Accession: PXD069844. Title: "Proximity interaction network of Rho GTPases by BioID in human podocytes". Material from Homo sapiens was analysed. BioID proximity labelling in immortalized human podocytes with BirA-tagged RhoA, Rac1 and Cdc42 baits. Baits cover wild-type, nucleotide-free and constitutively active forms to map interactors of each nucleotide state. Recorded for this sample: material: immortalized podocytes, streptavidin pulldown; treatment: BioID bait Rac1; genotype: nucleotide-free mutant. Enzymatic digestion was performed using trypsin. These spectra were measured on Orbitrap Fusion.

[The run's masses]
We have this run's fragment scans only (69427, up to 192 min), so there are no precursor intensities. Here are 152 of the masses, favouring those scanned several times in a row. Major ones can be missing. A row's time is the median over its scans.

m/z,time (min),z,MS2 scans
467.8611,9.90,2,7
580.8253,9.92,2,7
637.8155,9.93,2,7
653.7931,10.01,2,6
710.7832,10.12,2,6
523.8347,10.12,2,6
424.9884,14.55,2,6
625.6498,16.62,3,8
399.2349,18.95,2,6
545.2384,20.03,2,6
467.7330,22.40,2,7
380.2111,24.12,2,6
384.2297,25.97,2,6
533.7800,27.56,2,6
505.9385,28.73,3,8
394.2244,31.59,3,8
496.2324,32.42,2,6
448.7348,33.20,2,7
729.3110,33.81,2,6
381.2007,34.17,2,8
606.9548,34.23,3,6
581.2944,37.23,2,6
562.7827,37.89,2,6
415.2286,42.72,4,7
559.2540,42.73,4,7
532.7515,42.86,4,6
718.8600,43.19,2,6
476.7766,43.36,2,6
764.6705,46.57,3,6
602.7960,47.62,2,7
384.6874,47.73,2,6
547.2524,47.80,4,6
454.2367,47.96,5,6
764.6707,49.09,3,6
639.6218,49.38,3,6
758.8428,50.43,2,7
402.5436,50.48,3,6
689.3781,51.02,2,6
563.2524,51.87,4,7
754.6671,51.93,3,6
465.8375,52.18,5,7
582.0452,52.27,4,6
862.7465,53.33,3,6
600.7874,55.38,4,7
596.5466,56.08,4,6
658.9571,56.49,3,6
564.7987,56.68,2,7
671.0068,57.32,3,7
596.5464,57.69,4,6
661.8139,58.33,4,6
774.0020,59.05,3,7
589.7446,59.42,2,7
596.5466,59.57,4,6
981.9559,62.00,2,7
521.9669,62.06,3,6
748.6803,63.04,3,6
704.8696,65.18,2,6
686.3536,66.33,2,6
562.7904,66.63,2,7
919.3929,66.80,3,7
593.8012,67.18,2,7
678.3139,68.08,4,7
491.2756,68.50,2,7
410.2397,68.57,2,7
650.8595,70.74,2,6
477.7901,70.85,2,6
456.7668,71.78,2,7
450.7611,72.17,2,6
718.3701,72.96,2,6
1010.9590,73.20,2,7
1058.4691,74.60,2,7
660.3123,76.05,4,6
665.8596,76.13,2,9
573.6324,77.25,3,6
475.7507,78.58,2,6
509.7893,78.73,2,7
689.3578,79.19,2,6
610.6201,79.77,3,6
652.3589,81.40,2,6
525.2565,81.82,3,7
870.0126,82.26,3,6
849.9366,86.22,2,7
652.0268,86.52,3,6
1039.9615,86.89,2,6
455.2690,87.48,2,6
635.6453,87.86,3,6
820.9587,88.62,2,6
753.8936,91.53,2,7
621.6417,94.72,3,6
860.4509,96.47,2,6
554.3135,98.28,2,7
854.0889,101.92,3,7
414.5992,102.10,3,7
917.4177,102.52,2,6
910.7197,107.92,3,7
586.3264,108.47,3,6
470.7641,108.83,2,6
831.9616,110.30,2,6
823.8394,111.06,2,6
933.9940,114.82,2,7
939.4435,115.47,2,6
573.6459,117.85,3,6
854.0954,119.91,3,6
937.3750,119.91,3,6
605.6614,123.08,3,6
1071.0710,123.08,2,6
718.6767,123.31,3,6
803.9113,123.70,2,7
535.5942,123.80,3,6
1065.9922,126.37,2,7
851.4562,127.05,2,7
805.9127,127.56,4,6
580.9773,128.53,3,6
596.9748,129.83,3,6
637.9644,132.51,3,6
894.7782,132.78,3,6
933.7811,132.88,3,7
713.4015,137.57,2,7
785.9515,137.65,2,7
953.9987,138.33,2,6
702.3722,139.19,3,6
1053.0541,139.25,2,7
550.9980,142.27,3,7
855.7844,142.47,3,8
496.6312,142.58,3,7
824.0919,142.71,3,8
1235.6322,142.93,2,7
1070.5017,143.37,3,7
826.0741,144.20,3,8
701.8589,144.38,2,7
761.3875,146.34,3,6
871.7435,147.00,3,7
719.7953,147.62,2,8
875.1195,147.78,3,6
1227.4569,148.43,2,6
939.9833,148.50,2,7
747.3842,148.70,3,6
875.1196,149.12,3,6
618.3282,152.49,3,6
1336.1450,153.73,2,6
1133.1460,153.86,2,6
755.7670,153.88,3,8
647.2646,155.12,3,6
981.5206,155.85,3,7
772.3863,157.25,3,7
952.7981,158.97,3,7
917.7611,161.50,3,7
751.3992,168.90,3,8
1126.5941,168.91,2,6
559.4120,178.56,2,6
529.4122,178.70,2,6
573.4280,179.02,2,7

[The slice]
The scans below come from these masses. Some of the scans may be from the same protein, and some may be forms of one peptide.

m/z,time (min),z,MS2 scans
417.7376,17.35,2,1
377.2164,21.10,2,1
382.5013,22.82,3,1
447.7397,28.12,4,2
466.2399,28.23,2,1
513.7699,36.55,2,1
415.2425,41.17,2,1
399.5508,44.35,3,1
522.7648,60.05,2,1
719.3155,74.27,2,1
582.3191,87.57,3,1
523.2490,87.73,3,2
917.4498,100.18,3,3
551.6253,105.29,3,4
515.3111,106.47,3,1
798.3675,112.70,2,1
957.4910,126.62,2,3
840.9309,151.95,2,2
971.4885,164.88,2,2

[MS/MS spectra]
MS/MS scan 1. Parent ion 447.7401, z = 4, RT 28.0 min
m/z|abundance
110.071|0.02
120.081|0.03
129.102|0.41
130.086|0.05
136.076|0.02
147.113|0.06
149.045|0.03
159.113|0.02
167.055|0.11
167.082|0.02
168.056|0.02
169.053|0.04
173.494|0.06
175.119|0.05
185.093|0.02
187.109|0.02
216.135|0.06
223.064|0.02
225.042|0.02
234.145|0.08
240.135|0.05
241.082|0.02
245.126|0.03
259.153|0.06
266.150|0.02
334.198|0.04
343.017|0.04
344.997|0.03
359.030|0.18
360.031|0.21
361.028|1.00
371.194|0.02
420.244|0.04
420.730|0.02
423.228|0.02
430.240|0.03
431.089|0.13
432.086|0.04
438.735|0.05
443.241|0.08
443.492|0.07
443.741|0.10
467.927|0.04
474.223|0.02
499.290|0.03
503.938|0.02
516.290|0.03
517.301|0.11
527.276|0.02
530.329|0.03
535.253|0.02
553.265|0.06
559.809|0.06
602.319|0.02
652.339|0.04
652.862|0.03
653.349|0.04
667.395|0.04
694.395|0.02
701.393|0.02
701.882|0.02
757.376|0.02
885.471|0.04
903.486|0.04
Candidates:
  EEKPSVSKEEKPSVSK | 0.99
Ions assigned: 129.102 (y1-18); 517.301 (y5); 443.741 (prec-17^4 13C); 443.241 (b8^2); 234.145 (y2); 443.492 (prec-17^4); 259.153 (y5^2); 147.113 (y1); 553.265 (b5-18); 216.135 (y2-18); 559.809 (y10^2); 130.086 (y1-17); 652.339 (b6-18); 467.927 (y13^3); 420.244 (y4); 903.486 (y8); 885.471 (b8); 499.290 (y5-18); 516.290 (y9^2); 652.862 (y12^2); 185.093 (b3-18^2); 757.376 (b7); 371.194 (int(PSVS)); 701.393 (y13^2); 241.082 (b2-18); 474.223 (int(SKEE))

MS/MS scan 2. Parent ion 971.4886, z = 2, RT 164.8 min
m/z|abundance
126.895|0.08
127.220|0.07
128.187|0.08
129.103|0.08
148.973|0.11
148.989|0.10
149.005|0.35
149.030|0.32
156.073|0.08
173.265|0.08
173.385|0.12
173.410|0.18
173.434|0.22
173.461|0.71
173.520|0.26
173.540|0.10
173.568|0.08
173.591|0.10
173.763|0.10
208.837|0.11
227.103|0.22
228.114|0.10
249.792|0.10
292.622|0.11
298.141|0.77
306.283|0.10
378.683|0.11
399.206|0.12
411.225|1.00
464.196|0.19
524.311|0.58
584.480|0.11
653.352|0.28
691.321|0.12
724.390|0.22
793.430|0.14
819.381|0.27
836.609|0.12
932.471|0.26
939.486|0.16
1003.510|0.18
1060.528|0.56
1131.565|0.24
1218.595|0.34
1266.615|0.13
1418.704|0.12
Candidates:
  (+27.99)-TPAILEASAGAIQNLC(+58.01)AGR | 0.90
Ions assigned: 411.225 (b4); 298.141 (b3); 524.311 (b5); 1060.528 (y10); 1218.595 (y12); 653.352 (b6); 819.381 (y7); 932.471 (y8); 1131.565 (y11); 227.103 (b2); 724.390 (b7); 464.196 (y4); 1003.510 (y9); 939.486 (b10); 691.321 (y6)

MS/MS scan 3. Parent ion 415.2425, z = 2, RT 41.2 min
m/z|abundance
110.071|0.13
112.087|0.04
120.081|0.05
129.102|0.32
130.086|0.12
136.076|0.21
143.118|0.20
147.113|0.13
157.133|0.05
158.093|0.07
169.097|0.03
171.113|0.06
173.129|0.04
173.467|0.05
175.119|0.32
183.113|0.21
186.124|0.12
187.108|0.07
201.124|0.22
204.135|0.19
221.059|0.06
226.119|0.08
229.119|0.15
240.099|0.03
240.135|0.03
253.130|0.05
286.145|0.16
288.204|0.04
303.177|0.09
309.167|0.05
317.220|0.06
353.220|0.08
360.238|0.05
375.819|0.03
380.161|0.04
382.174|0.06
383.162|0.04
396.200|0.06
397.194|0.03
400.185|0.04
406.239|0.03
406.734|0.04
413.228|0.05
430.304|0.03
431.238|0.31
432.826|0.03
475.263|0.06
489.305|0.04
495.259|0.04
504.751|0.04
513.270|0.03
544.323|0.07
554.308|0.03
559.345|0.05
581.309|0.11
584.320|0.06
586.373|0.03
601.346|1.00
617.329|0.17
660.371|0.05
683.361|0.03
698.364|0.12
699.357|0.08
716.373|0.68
Candidates:
  (+27.99)-NKELIGK | 0.40
Ions assigned: 129.102 (y1-18); 204.135 (y2); 147.113 (y1); 186.124 (y2-18); 130.086 (y1-17); 187.108 (y2-17); 382.174 (b3-18); 317.220 (y3); 559.345 (y5); 253.130 (b2-18); 495.259 (b4-18); 406.734 (prec-17^2); 383.162 (b3-17); 400.185 (b3); 513.270 (b4); 406.239 (prec-18^2); 430.304 (y4)

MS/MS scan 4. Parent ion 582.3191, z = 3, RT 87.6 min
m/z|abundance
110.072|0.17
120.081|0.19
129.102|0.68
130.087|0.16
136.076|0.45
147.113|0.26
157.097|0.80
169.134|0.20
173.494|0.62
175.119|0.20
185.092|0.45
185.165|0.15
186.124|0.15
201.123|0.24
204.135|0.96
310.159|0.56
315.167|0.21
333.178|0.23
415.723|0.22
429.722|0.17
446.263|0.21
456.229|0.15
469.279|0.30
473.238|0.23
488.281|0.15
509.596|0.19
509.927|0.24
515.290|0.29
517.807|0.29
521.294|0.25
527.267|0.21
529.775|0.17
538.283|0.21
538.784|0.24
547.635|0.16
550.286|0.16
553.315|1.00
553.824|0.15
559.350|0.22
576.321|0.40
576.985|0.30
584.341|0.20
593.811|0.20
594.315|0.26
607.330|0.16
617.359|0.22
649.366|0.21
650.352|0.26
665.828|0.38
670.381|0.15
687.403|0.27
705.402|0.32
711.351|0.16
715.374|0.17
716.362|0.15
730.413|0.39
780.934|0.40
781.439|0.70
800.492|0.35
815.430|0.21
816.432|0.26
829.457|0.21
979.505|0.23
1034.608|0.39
Candidates:
  SPTK(+226.08)APHLQLIEGK | 0.80
Ions assigned: 553.315 (y10^2); 204.135 (y2); 157.097 (a2); 781.439 (y12^2 13C); 129.102 (y1-18); 185.092 (b2); 576.321 (prec-18^3); 780.934 (y12^2); 730.413 (y11^2); 1034.608 (y9); 800.492 (y7); 469.279 (y8^2); 517.807 (y9^2); 687.403 (y6); 594.315 (b9^2 13C); 650.352 (b10^2); 147.113 (y1); 473.238 (b7^2); 333.178 (y3); 559.350 (y5); 829.457 (y13^2); 446.263 (y4); 315.167 (y3-18); 527.267 (int(TK(+226.08)A)); 593.811 (b9^2); 110.072 (immonium H); 529.775 (b8^2); 711.351 (b5); 130.087 (y1-17); 186.124 (y2-18); 456.229 (int(TK(+226.08))); 670.381 (y6-17)

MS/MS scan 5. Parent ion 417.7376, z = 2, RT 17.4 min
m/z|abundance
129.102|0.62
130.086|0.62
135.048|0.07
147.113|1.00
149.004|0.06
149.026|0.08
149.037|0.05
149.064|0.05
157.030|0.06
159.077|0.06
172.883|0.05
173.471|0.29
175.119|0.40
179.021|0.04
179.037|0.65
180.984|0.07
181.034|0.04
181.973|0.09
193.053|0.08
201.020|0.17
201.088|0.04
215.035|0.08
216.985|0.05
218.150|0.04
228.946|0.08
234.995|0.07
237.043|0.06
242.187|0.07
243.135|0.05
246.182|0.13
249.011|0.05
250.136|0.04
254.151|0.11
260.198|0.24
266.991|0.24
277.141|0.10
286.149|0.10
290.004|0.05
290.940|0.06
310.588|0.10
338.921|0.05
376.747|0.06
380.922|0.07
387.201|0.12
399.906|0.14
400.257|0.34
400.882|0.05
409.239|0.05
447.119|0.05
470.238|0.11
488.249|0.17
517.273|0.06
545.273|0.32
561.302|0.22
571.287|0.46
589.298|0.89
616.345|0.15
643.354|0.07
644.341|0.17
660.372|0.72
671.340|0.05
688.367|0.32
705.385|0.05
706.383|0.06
Candidates:
  RTETTVK | 0.85
Ions assigned: 147.113 (y1); 589.298 (b5); 660.372 (a6); 130.086 (y1-17); 129.102 (y1-18); 571.287 (b5-18); 688.367 (b6); 561.302 (a5); 488.249 (b4); 246.182 (y2); 387.201 (b3); 470.238 (b4-18); 286.149 (b5-18^2); 671.340 (b6-17)

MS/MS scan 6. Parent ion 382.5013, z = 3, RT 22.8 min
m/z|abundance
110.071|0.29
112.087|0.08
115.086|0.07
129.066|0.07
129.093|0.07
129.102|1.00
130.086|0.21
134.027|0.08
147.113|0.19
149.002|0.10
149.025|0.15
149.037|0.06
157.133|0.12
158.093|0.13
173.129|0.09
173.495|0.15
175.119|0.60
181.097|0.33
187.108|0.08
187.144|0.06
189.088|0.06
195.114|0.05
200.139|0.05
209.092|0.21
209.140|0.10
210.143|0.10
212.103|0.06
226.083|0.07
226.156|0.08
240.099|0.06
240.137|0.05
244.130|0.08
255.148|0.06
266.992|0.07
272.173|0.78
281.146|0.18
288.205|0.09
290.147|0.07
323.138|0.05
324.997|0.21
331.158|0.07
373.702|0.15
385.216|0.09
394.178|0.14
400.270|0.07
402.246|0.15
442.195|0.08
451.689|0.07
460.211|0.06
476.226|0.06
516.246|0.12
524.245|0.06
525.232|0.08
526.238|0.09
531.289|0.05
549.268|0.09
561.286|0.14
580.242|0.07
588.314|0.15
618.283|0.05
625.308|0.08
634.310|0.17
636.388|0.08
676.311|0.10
Candidates:
  EPNEDC(+58.01)KPR | 0.99
Ions assigned: 272.173 (y2); 175.119 (y1); 209.092 (b2-18); 281.146 (y4^2); 561.286 (y4); 394.178 (y6-18^2); 158.093 (y1-17); 676.311 (y5); 112.087 (immonium R-17); 451.689 (y7-17^2); 400.270 (y3); 255.148 (y2-17); 323.138 (b3-18)

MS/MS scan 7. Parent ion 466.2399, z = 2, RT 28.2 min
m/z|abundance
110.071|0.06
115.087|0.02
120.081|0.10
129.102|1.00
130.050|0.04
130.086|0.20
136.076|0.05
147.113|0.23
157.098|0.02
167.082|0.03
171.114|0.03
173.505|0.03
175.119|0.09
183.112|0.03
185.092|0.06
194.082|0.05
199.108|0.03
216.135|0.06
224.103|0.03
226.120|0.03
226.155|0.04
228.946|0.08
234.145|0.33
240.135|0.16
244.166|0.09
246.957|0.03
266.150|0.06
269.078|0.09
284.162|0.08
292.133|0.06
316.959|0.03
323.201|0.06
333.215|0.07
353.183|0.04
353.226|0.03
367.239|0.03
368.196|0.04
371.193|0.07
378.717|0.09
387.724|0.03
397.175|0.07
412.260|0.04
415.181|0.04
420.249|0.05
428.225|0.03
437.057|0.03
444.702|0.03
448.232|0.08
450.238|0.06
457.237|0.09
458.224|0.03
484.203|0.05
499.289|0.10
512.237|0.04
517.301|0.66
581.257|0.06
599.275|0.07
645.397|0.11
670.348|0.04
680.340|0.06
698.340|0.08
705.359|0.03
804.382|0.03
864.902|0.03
Against scan 1, this peptide measures about 856.47 Da lighter. The peaks in common include that scan's y1, y2, y4 and y5.
Candidates:
  (+27.99)-EEKPSVSK | 0.85
Ions assigned: 129.102 (y1-18); 517.301 (y5); 234.145 (y2); 147.113 (y1); 130.086 (y1-17); 645.397 (y6); 499.289 (y5-18); 378.717 (y7-18^2); 457.237 (prec-18^2); 269.078 (b2-18); 284.162 (int(PSV)); 698.340 (b6); 333.215 (y3); 599.275 (b5); 371.193 (int(PSVS)); 397.175 (b3-18); 185.092 (int(PS)); 216.135 (y2-18); 323.201 (y6^2); 680.340 (b6-18); 266.150 (int(PSV-18)); 581.257 (b5-18); 420.249 (y4); 412.260 (int(KPSV)); 130.050 (a1); 226.155 (int(KP)); 415.181 (b3); 512.237 (b4); 670.348 (a6); 387.724 (y7^2); 167.082 (int(PS-18)); 157.098 (int(PS-28))

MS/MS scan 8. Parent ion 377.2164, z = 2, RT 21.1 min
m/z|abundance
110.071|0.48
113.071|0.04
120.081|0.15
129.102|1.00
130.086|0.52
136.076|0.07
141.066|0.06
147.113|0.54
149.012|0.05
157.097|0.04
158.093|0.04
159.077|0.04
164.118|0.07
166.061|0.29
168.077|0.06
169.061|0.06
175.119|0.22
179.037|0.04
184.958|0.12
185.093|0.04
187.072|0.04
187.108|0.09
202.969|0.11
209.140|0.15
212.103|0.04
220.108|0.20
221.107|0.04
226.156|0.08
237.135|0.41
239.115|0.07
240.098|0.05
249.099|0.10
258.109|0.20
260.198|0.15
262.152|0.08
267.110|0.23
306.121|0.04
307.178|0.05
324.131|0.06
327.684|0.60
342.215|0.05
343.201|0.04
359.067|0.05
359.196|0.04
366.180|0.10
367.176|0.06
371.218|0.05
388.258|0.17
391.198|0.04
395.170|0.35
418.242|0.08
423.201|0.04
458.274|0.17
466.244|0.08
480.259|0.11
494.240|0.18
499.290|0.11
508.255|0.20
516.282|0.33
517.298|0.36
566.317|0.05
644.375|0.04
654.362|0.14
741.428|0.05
Candidates:
  VHEGALK | 0.99
Ions assigned: 129.102 (y1-18); 327.684 (y6^2); 147.113 (y1); 130.086 (y1-17); 110.071 (immonium H); 237.135 (b2); 517.298 (y5); 395.170 (int(HEGA)); 267.110 (int(HE)); 258.109 (int(EGA)); 494.240 (b5); 388.258 (y4); 260.198 (y2); 209.140 (a2); 654.362 (y6); 499.290 (y5-18); 249.099 (int(HE-18)); 366.180 (b3); 466.244 (a5); 239.115 (int(HE-28)); 169.061 (int(EG-18)); 324.131 (int(HEG)); 240.098 (int(EGA-18)); 159.077 (int(EG-28)); 187.072 (int(EG)); 212.103 (b4^2); 423.201 (b4); 306.121 (int(HEG-18))

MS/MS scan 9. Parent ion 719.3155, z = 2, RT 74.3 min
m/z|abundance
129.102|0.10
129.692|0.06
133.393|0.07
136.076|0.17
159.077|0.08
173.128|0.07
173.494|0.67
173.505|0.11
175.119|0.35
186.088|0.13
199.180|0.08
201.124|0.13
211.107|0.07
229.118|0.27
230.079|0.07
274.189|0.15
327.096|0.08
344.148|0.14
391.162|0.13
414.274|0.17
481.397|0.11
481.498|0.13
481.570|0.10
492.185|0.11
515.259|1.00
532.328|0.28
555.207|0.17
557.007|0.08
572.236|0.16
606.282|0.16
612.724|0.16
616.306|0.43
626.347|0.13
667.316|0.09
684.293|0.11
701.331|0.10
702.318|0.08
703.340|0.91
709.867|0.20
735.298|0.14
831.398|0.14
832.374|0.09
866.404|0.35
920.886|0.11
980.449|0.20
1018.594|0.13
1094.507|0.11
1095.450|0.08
Candidates:
  (+27.99)-SLDNNYSTPNER | 0.80
  S(+27.99)LDNNYSTPNER | 0.05
These differ only in where the modification sits.
Ions assigned for the leading candidate: 515.259 (y4); 703.340 (y6); 616.306 (y5); 175.119 (y1); 866.404 (y7); 229.118 (b2); 980.449 (y8); 555.207 (b5-17); 136.076 (immonium Y); 572.236 (b5); 735.298 (b6); 344.148 (b3); 201.124 (a2); 1094.507 (y9); 230.079 (int(DN)); 211.107 (b2-18)

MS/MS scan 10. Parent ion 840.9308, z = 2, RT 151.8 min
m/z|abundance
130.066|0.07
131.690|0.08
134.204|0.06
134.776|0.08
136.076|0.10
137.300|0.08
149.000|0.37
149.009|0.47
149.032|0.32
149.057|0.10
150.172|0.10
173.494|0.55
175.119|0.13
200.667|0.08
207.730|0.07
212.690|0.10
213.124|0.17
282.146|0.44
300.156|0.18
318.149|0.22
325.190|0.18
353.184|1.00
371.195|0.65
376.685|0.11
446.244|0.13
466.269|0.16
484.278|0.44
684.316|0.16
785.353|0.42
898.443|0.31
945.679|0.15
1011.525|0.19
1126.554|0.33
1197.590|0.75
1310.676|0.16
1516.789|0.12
Candidates:
  (+27.99)-ALSAIADLLTNEHER | 0.90
Ions assigned: 353.184 (b4-18); 1197.590 (y10); 371.195 (b4); 282.146 (b3-18); 484.278 (b5); 785.353 (y6); 1126.554 (y9); 898.443 (y7); 1011.525 (y8); 300.156 (b3); 213.124 (b2); 1310.676 (y11); 466.269 (b5-18); 175.119 (y1)

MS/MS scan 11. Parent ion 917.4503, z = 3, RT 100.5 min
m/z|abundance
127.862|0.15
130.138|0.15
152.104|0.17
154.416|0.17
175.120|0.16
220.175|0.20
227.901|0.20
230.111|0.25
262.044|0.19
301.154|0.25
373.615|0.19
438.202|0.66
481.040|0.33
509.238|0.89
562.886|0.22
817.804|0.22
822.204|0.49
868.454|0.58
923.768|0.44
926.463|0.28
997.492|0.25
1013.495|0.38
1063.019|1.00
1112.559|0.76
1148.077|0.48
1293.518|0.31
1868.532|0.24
Candidates:
  EPTQAVVEEQVLDK(+58.01)EEPLPEEQR | 0.35
Ions assigned: 1063.019 (y17^2); 509.238 (b5-18); 1112.559 (y18^2); 438.202 (b4-18); 868.454 (y7); 1148.077 (y19^2); 1013.495 (y16^2); 301.154 (int(TQA)); 997.492 (y8); 175.120 (y1)

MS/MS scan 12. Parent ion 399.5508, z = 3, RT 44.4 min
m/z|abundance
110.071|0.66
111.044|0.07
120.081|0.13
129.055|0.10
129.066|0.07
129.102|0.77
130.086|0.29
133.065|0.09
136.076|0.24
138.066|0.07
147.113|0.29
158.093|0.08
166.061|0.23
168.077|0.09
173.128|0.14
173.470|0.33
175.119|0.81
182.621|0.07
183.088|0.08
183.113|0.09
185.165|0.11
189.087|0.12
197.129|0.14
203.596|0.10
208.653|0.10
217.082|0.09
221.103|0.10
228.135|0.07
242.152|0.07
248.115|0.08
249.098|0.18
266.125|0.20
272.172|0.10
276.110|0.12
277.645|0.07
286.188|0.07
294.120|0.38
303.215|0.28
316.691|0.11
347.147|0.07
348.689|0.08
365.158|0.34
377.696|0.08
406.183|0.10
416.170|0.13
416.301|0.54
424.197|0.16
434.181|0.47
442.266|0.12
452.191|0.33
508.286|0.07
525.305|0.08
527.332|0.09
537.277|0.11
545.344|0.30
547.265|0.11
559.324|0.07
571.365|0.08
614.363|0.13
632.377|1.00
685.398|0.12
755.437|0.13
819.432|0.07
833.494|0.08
Candidates:
  (+27.99)-HQASISELKR | 0.85
Ions assigned: 632.377 (y5); 175.119 (y1); 110.071 (immonium H); 416.301 (y3); 434.181 (b4-18); 294.120 (b2); 365.158 (b3); 452.191 (b4); 545.344 (y4); 303.215 (y2); 166.061 (b1); 266.125 (a2); 424.197 (a4); 614.363 (y5-18); 189.087 (int(SE-28)); 276.110 (b2-18); 316.691 (y5^2); 547.265 (b5-18); 208.653 (y3^2); 217.082 (int(SE)); 527.332 (y4-18); 158.093 (y1-17); 286.188 (y2-17); 138.066 (a1); 347.147 (b3-18)

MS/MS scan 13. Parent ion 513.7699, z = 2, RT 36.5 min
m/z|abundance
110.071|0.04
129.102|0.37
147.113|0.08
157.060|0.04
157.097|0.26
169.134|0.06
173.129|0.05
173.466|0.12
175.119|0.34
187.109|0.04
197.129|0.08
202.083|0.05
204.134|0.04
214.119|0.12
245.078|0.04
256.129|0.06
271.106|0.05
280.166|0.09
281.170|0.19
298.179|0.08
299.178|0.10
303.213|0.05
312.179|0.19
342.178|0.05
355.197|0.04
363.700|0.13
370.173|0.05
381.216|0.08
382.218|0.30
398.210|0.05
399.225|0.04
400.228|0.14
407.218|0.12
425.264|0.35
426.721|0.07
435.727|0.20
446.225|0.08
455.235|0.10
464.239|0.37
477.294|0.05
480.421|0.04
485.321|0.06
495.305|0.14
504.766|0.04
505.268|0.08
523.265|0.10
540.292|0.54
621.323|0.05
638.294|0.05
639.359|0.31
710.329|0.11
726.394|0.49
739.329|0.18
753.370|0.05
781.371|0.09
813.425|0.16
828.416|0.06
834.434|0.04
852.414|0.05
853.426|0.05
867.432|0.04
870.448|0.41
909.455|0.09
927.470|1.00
Candidates:
  VGGSSVDLHR | 0.99
Ions assigned: 927.470 (y9); 540.292 (y4); 726.394 (y6); 870.448 (y8); 464.239 (y9^2); 129.102 (a2); 425.264 (y3); 175.119 (y1); 639.359 (y5); 157.097 (b2); 435.727 (y8^2); 312.179 (y2); 813.425 (y7); 363.700 (y6^2); 407.218 (y7^2); 214.119 (b3); 455.235 (y9-18^2); 523.265 (y4-17); 909.455 (y9-18); 426.721 (b9^2); 370.173 (b5-18); 398.210 (y7-18^2); 853.426 (y8-17); 202.083 (int(GGS)); 187.109 (int(SV)); 110.071 (immonium H); 504.766 (prec-18^2)

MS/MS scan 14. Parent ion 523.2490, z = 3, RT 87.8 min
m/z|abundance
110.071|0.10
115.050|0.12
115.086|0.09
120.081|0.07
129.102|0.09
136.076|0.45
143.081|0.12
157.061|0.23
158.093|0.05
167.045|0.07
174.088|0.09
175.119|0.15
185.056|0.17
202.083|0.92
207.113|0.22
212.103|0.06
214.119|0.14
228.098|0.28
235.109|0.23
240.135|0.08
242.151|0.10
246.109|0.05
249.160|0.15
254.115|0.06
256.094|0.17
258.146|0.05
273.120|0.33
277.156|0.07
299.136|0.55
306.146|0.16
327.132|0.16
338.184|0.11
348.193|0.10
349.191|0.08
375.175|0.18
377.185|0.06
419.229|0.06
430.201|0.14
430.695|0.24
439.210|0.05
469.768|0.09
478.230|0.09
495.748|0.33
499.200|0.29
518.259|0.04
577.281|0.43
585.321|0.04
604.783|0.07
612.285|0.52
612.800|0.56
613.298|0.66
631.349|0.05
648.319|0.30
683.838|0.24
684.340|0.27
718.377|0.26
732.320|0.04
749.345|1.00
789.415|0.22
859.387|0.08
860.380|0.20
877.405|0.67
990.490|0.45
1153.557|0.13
Candidates:
  SNAAAYLQHLC(+58.01)YR | 0.99
Ions assigned: 749.345 (y5); 202.083 (b2); 877.405 (y6); 613.298 (y9^2 13C); 612.800 (y9^2); 612.285 (y4); 990.490 (y7); 136.076 (immonium Y); 577.281 (y8^2); 273.120 (b3); 495.748 (y7^2); 648.319 (y10^2); 499.200 (y3); 684.340 (y11^2 13C); 430.695 (y6-17^2); 683.838 (y11^2); 235.109 (int(AY)); 207.113 (int(AY-28)); 860.380 (y6-17); 375.175 (y5^2); 185.056 (b2-17); 256.094 (b3-17); 327.132 (b4-17); 306.146 (int(AAY)); 249.160 (int(YL-28)); 175.119 (y1); 214.119 (int(AAA)); 1153.557 (y8); 143.081 (int(AA)); 338.184 (y2); 110.071 (immonium H); 242.151 (int(LQ)); 348.193 (int(AYL)); 115.086 (int(AA-28)); 174.088 (a2); 277.156 (int(YL)); 377.185 (int(AAAY)); 419.229 (int(AAYL)); 439.210 (y6^2); 158.093 (y1-17); 732.320 (y5-17)

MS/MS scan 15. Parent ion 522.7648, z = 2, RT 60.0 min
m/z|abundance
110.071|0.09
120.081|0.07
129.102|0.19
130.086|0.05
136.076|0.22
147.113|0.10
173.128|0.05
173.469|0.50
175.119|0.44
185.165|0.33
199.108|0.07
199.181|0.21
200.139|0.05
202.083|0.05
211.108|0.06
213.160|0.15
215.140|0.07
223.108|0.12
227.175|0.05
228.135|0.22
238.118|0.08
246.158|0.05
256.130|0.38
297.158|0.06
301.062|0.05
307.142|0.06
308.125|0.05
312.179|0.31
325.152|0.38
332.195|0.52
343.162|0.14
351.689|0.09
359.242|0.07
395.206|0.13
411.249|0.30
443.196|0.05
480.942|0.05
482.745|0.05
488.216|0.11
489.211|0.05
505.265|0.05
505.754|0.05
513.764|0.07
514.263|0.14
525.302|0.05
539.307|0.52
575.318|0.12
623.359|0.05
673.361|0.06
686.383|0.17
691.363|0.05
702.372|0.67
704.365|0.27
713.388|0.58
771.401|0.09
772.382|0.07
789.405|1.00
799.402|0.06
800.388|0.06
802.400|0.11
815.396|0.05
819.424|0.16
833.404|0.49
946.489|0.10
Candidates:
  (+27.99)-NLSYQVHR | 0.90
Ions assigned: 789.405 (y6); 702.372 (y5); 539.307 (y4); 175.119 (y1); 325.152 (b3-18); 256.130 (b2); 312.179 (y2); 411.249 (y3); 228.135 (a2); 136.076 (immonium Y); 343.162 (b3); 395.206 (y6^2); 488.216 (b4-18); 351.689 (y5^2); 110.071 (immonium H); 238.118 (b2-18); 513.764 (prec-18^2); 772.382 (y6-17)

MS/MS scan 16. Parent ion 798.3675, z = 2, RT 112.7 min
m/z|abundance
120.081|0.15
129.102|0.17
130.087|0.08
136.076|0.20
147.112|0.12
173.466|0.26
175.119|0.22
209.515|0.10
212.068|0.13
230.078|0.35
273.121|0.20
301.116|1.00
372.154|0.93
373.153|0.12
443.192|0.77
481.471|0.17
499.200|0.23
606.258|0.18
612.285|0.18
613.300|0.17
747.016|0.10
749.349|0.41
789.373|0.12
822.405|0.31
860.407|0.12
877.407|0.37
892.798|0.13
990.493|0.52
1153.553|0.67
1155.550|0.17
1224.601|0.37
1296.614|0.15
Against scan 14, this peptide measures about 28.00 Da heavier. Shared peaks include scan 14's y1, y3, y4, y5, y6, y7 and y8. Moved by the same mass: scan 14's b2 to 230.078, b3 to 301.116.
Candidates:
  (+27.99)-SNAAAYLQHLC(+58.01)YR | 0.90
Ions assigned: 301.116 (b3); 372.154 (b4); 443.192 (b5); 1153.553 (y8); 990.493 (y7); 749.349 (y5); 1224.601 (y9); 877.407 (y6); 230.078 (b2); 499.200 (y3); 175.119 (y1); 273.121 (a3); 136.076 (immonium Y); 606.258 (b6); 612.285 (y4); 212.068 (b2-18); 789.373 (prec-18^2)

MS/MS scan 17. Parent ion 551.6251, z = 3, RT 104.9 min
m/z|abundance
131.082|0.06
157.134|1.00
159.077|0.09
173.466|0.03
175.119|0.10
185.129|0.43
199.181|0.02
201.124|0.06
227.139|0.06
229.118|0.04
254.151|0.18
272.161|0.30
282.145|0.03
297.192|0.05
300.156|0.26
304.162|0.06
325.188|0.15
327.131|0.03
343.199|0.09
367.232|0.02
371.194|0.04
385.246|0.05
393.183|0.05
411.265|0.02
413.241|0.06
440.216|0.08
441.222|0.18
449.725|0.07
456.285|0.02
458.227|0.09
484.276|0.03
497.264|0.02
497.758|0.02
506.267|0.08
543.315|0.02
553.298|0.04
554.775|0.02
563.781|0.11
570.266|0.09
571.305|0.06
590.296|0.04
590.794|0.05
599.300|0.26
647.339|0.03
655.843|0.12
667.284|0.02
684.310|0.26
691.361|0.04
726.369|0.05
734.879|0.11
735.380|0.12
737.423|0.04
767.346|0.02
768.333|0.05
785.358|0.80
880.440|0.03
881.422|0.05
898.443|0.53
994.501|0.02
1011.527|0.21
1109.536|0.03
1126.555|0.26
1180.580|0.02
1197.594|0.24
Compared with scan 10, the neutral mass is about 27.99 Da lighter. The peaks in common include scan 10's y1, y6, y7, y8, y9 and y10. Shifted by that mass: that scan's b2 to 185.129, b3 to 272.161, b4 to 343.199, b5 to 456.285.
Candidates:
  ALSAIADLLTNEHER | 0.99
Ions assigned: 157.134 (a2); 785.358 (y6); 898.443 (y7); 185.129 (b2); 272.161 (b3); 684.310 (y5); 1126.555 (y9); 599.300 (y10^2); 300.156 (int(IAD)); 1197.594 (y10); 1011.527 (y8); 441.222 (y3); 254.151 (b3-18); 325.188 (b4-18); 655.843 (y11^2); 735.380 (y13^2 13C); 734.879 (y13^2); 563.781 (y9^2); 175.119 (y1); 458.227 (int(LTNE)); 159.077 (int(SA)); 570.266 (y4); 343.199 (b4); 506.267 (y8^2); 449.725 (y7^2); 304.162 (y2); 131.082 (int(SA-28)); 201.124 (int(LS)); 413.241 (int(IADL)); 385.246 (int(LSAI)); 726.369 (y13-17^2); 768.333 (y6-17); 590.794 (y10-18^2 13C); 881.422 (y7-17); 393.183 (y6^2); 737.423 (b8-18); 590.296 (y10-18^2); 229.118 (int(DL)); 691.361 (y12^2); 371.194 (int(AIAD)); 880.440 (y7-18); 1109.536 (y9-17); 554.775 (y9-18^2); 497.758 (y8-17^2); 456.285 (b5); 767.346 (y6-18); 497.264 (y8-18^2); 994.501 (y8-17); 667.284 (y5-17)

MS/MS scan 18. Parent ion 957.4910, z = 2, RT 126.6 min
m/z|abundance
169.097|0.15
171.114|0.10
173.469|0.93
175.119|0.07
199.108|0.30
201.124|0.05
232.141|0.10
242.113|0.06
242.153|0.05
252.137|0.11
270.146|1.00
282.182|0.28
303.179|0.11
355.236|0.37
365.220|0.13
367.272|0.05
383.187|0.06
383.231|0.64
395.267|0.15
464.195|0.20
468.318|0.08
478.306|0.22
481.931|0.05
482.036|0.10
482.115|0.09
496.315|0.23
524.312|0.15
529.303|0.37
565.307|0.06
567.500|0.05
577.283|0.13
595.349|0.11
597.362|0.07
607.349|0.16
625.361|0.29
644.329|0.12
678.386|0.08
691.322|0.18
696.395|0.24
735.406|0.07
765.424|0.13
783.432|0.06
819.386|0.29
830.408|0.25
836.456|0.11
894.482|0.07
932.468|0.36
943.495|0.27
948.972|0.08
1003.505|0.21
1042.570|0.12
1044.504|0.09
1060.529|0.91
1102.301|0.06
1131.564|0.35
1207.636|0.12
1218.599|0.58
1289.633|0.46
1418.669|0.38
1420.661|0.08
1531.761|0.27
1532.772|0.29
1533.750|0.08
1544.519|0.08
Against scan 2, this peptide measures about 28.00 Da lighter. The peaks in common include scan 2's y4, y6, y7, y8, y9, y10, y11 and y12. Moved by the same mass: that scan's b2 to 199.108, b3 to 270.146, b4 to 383.231, b5 to 496.315, b6 to 625.361.
Candidates:
  TPAILEASAGAIQNLC(+58.01)AGR | 0.99
Ions assigned: 270.146 (b3); 1060.529 (y10); 383.231 (b4); 1218.599 (y12); 1289.633 (y13); 1418.669 (y14); 355.236 (a4); 932.468 (y8); 1131.564 (y11); 199.108 (b2); 1532.772 (y15 13C); 625.361 (b6); 819.386 (y7); 282.182 (int(PAI)); 1531.761 (y15); 696.395 (b7); 496.315 (b5); 478.306 (b5-18); 1003.505 (y9); 464.195 (y4); 691.322 (y6); 607.349 (b6-18); 169.097 (int(PA)); 524.312 (int(PAILE)); 395.267 (int(PAIL)); 365.220 (b4-18); 577.283 (y5); 765.424 (b8-18); 836.456 (b9-18); 252.137 (b3-18); 303.179 (y3); 595.349 (int(PAILEA)); 232.141 (y2); 171.114 (a2); 468.318 (a5); 678.386 (b7-18); 597.362 (a6); 175.119 (y1); 783.432 (b8); 242.153 (a3)

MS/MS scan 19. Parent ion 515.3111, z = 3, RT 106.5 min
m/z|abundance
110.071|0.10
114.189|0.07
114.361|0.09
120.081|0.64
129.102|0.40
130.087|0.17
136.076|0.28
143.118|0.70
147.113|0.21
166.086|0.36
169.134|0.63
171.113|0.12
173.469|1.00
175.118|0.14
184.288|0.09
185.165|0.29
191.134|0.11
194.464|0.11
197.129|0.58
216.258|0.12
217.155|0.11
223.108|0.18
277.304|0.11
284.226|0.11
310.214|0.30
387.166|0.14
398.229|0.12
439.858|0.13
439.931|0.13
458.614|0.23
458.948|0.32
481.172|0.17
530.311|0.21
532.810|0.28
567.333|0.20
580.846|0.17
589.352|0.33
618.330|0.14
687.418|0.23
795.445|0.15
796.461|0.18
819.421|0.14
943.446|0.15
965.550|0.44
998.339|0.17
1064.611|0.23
Candidates:
  GIPVLVGLLDHPK(+58.01)K | 0.70
Ions assigned: 143.118 (a2); 965.550 (y8); 129.102 (y1-18); 589.352 (y10^2); 458.948 (y12^3 13C); 310.214 (int(IPV)); 532.810 (y9^2); 458.614 (y12^3); 687.418 (y12^2); 1064.611 (y9); 147.113 (y1); 567.333 (y4); 580.846 (y10-17^2); 130.087 (y1-17); 795.445 (y6); 398.229 (y6^2); 171.113 (b2); 110.071 (immonium H)

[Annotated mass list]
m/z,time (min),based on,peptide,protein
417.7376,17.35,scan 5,RTETTVK,CTNND1
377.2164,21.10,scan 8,VHEGALK,EPB41L2
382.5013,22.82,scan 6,EPNEDC(+58.01)KPR,CTNND1
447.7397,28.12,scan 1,EEKPSVSKEEKPSVSK,EPB41L2
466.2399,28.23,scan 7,(+27.99)-EEKPSVSK,EPB41L2
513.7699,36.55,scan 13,VGGSSVDLHR,CTNND1
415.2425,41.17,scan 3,(+27.99)-NKELIGK (only a guess),"CTNND1 (or a close relative), if the peptide is right"
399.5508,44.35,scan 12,(+27.99)-HQASISELKR,EPB41L2
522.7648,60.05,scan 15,(+27.99)-NLSYQVHR,CTNND1
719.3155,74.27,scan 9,(+27.99)-SLDNNYSTPNER (site uncertain),CTNND1
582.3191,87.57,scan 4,SPTK(+226.08)APHLQLIEGK (uncertain),"EPB41L2, if the peptide is right"
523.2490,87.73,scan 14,SNAAAYLQHLC(+58.01)YR,CTNND1
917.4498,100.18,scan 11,EPTQAVVEEQVLDK(+58.01)EEPLPEEQR (only a guess),"EPB41L2, if the peptide is right"
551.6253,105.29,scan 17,ALSAIADLLTNEHER,CTNND1
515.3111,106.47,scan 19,GIPVLVGLLDHPK(+58.01)K (uncertain),"CTNND1, if the peptide is right"
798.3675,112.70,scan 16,(+27.99)-SNAAAYLQHLC(+58.01)YR,CTNND1
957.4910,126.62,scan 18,TPAILEASAGAIQNLC(+58.01)AGR,CTNND1
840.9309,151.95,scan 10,(+27.99)-ALSAIADLLTNEHER,CTNND1
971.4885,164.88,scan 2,(+27.99)-TPAILEASAGAIQNLC(+58.01)AGR,CTNND1

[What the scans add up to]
- Scans 1, 7, 8 and 12: 4 peptides of Band 4.1-like protein 2 (EPB41L2, O43491). These scans cover residues 145-160, 644-653 and 829-835 of its 1005 residues. Scans 4 and 11 may belong here too.
- Scans 2, 5, 6, 9, 10, 13, 14, 15, 16, 17 and 18: 8 peptides of Catenin delta-1 (CTNND1, O60716). These scans cover residues 136-142, 265-274, 384-396, 511-519, 585-592, 677-695, 711-725 and 899-910 of its 968 residues. Scans 3 and 19 may belong here too.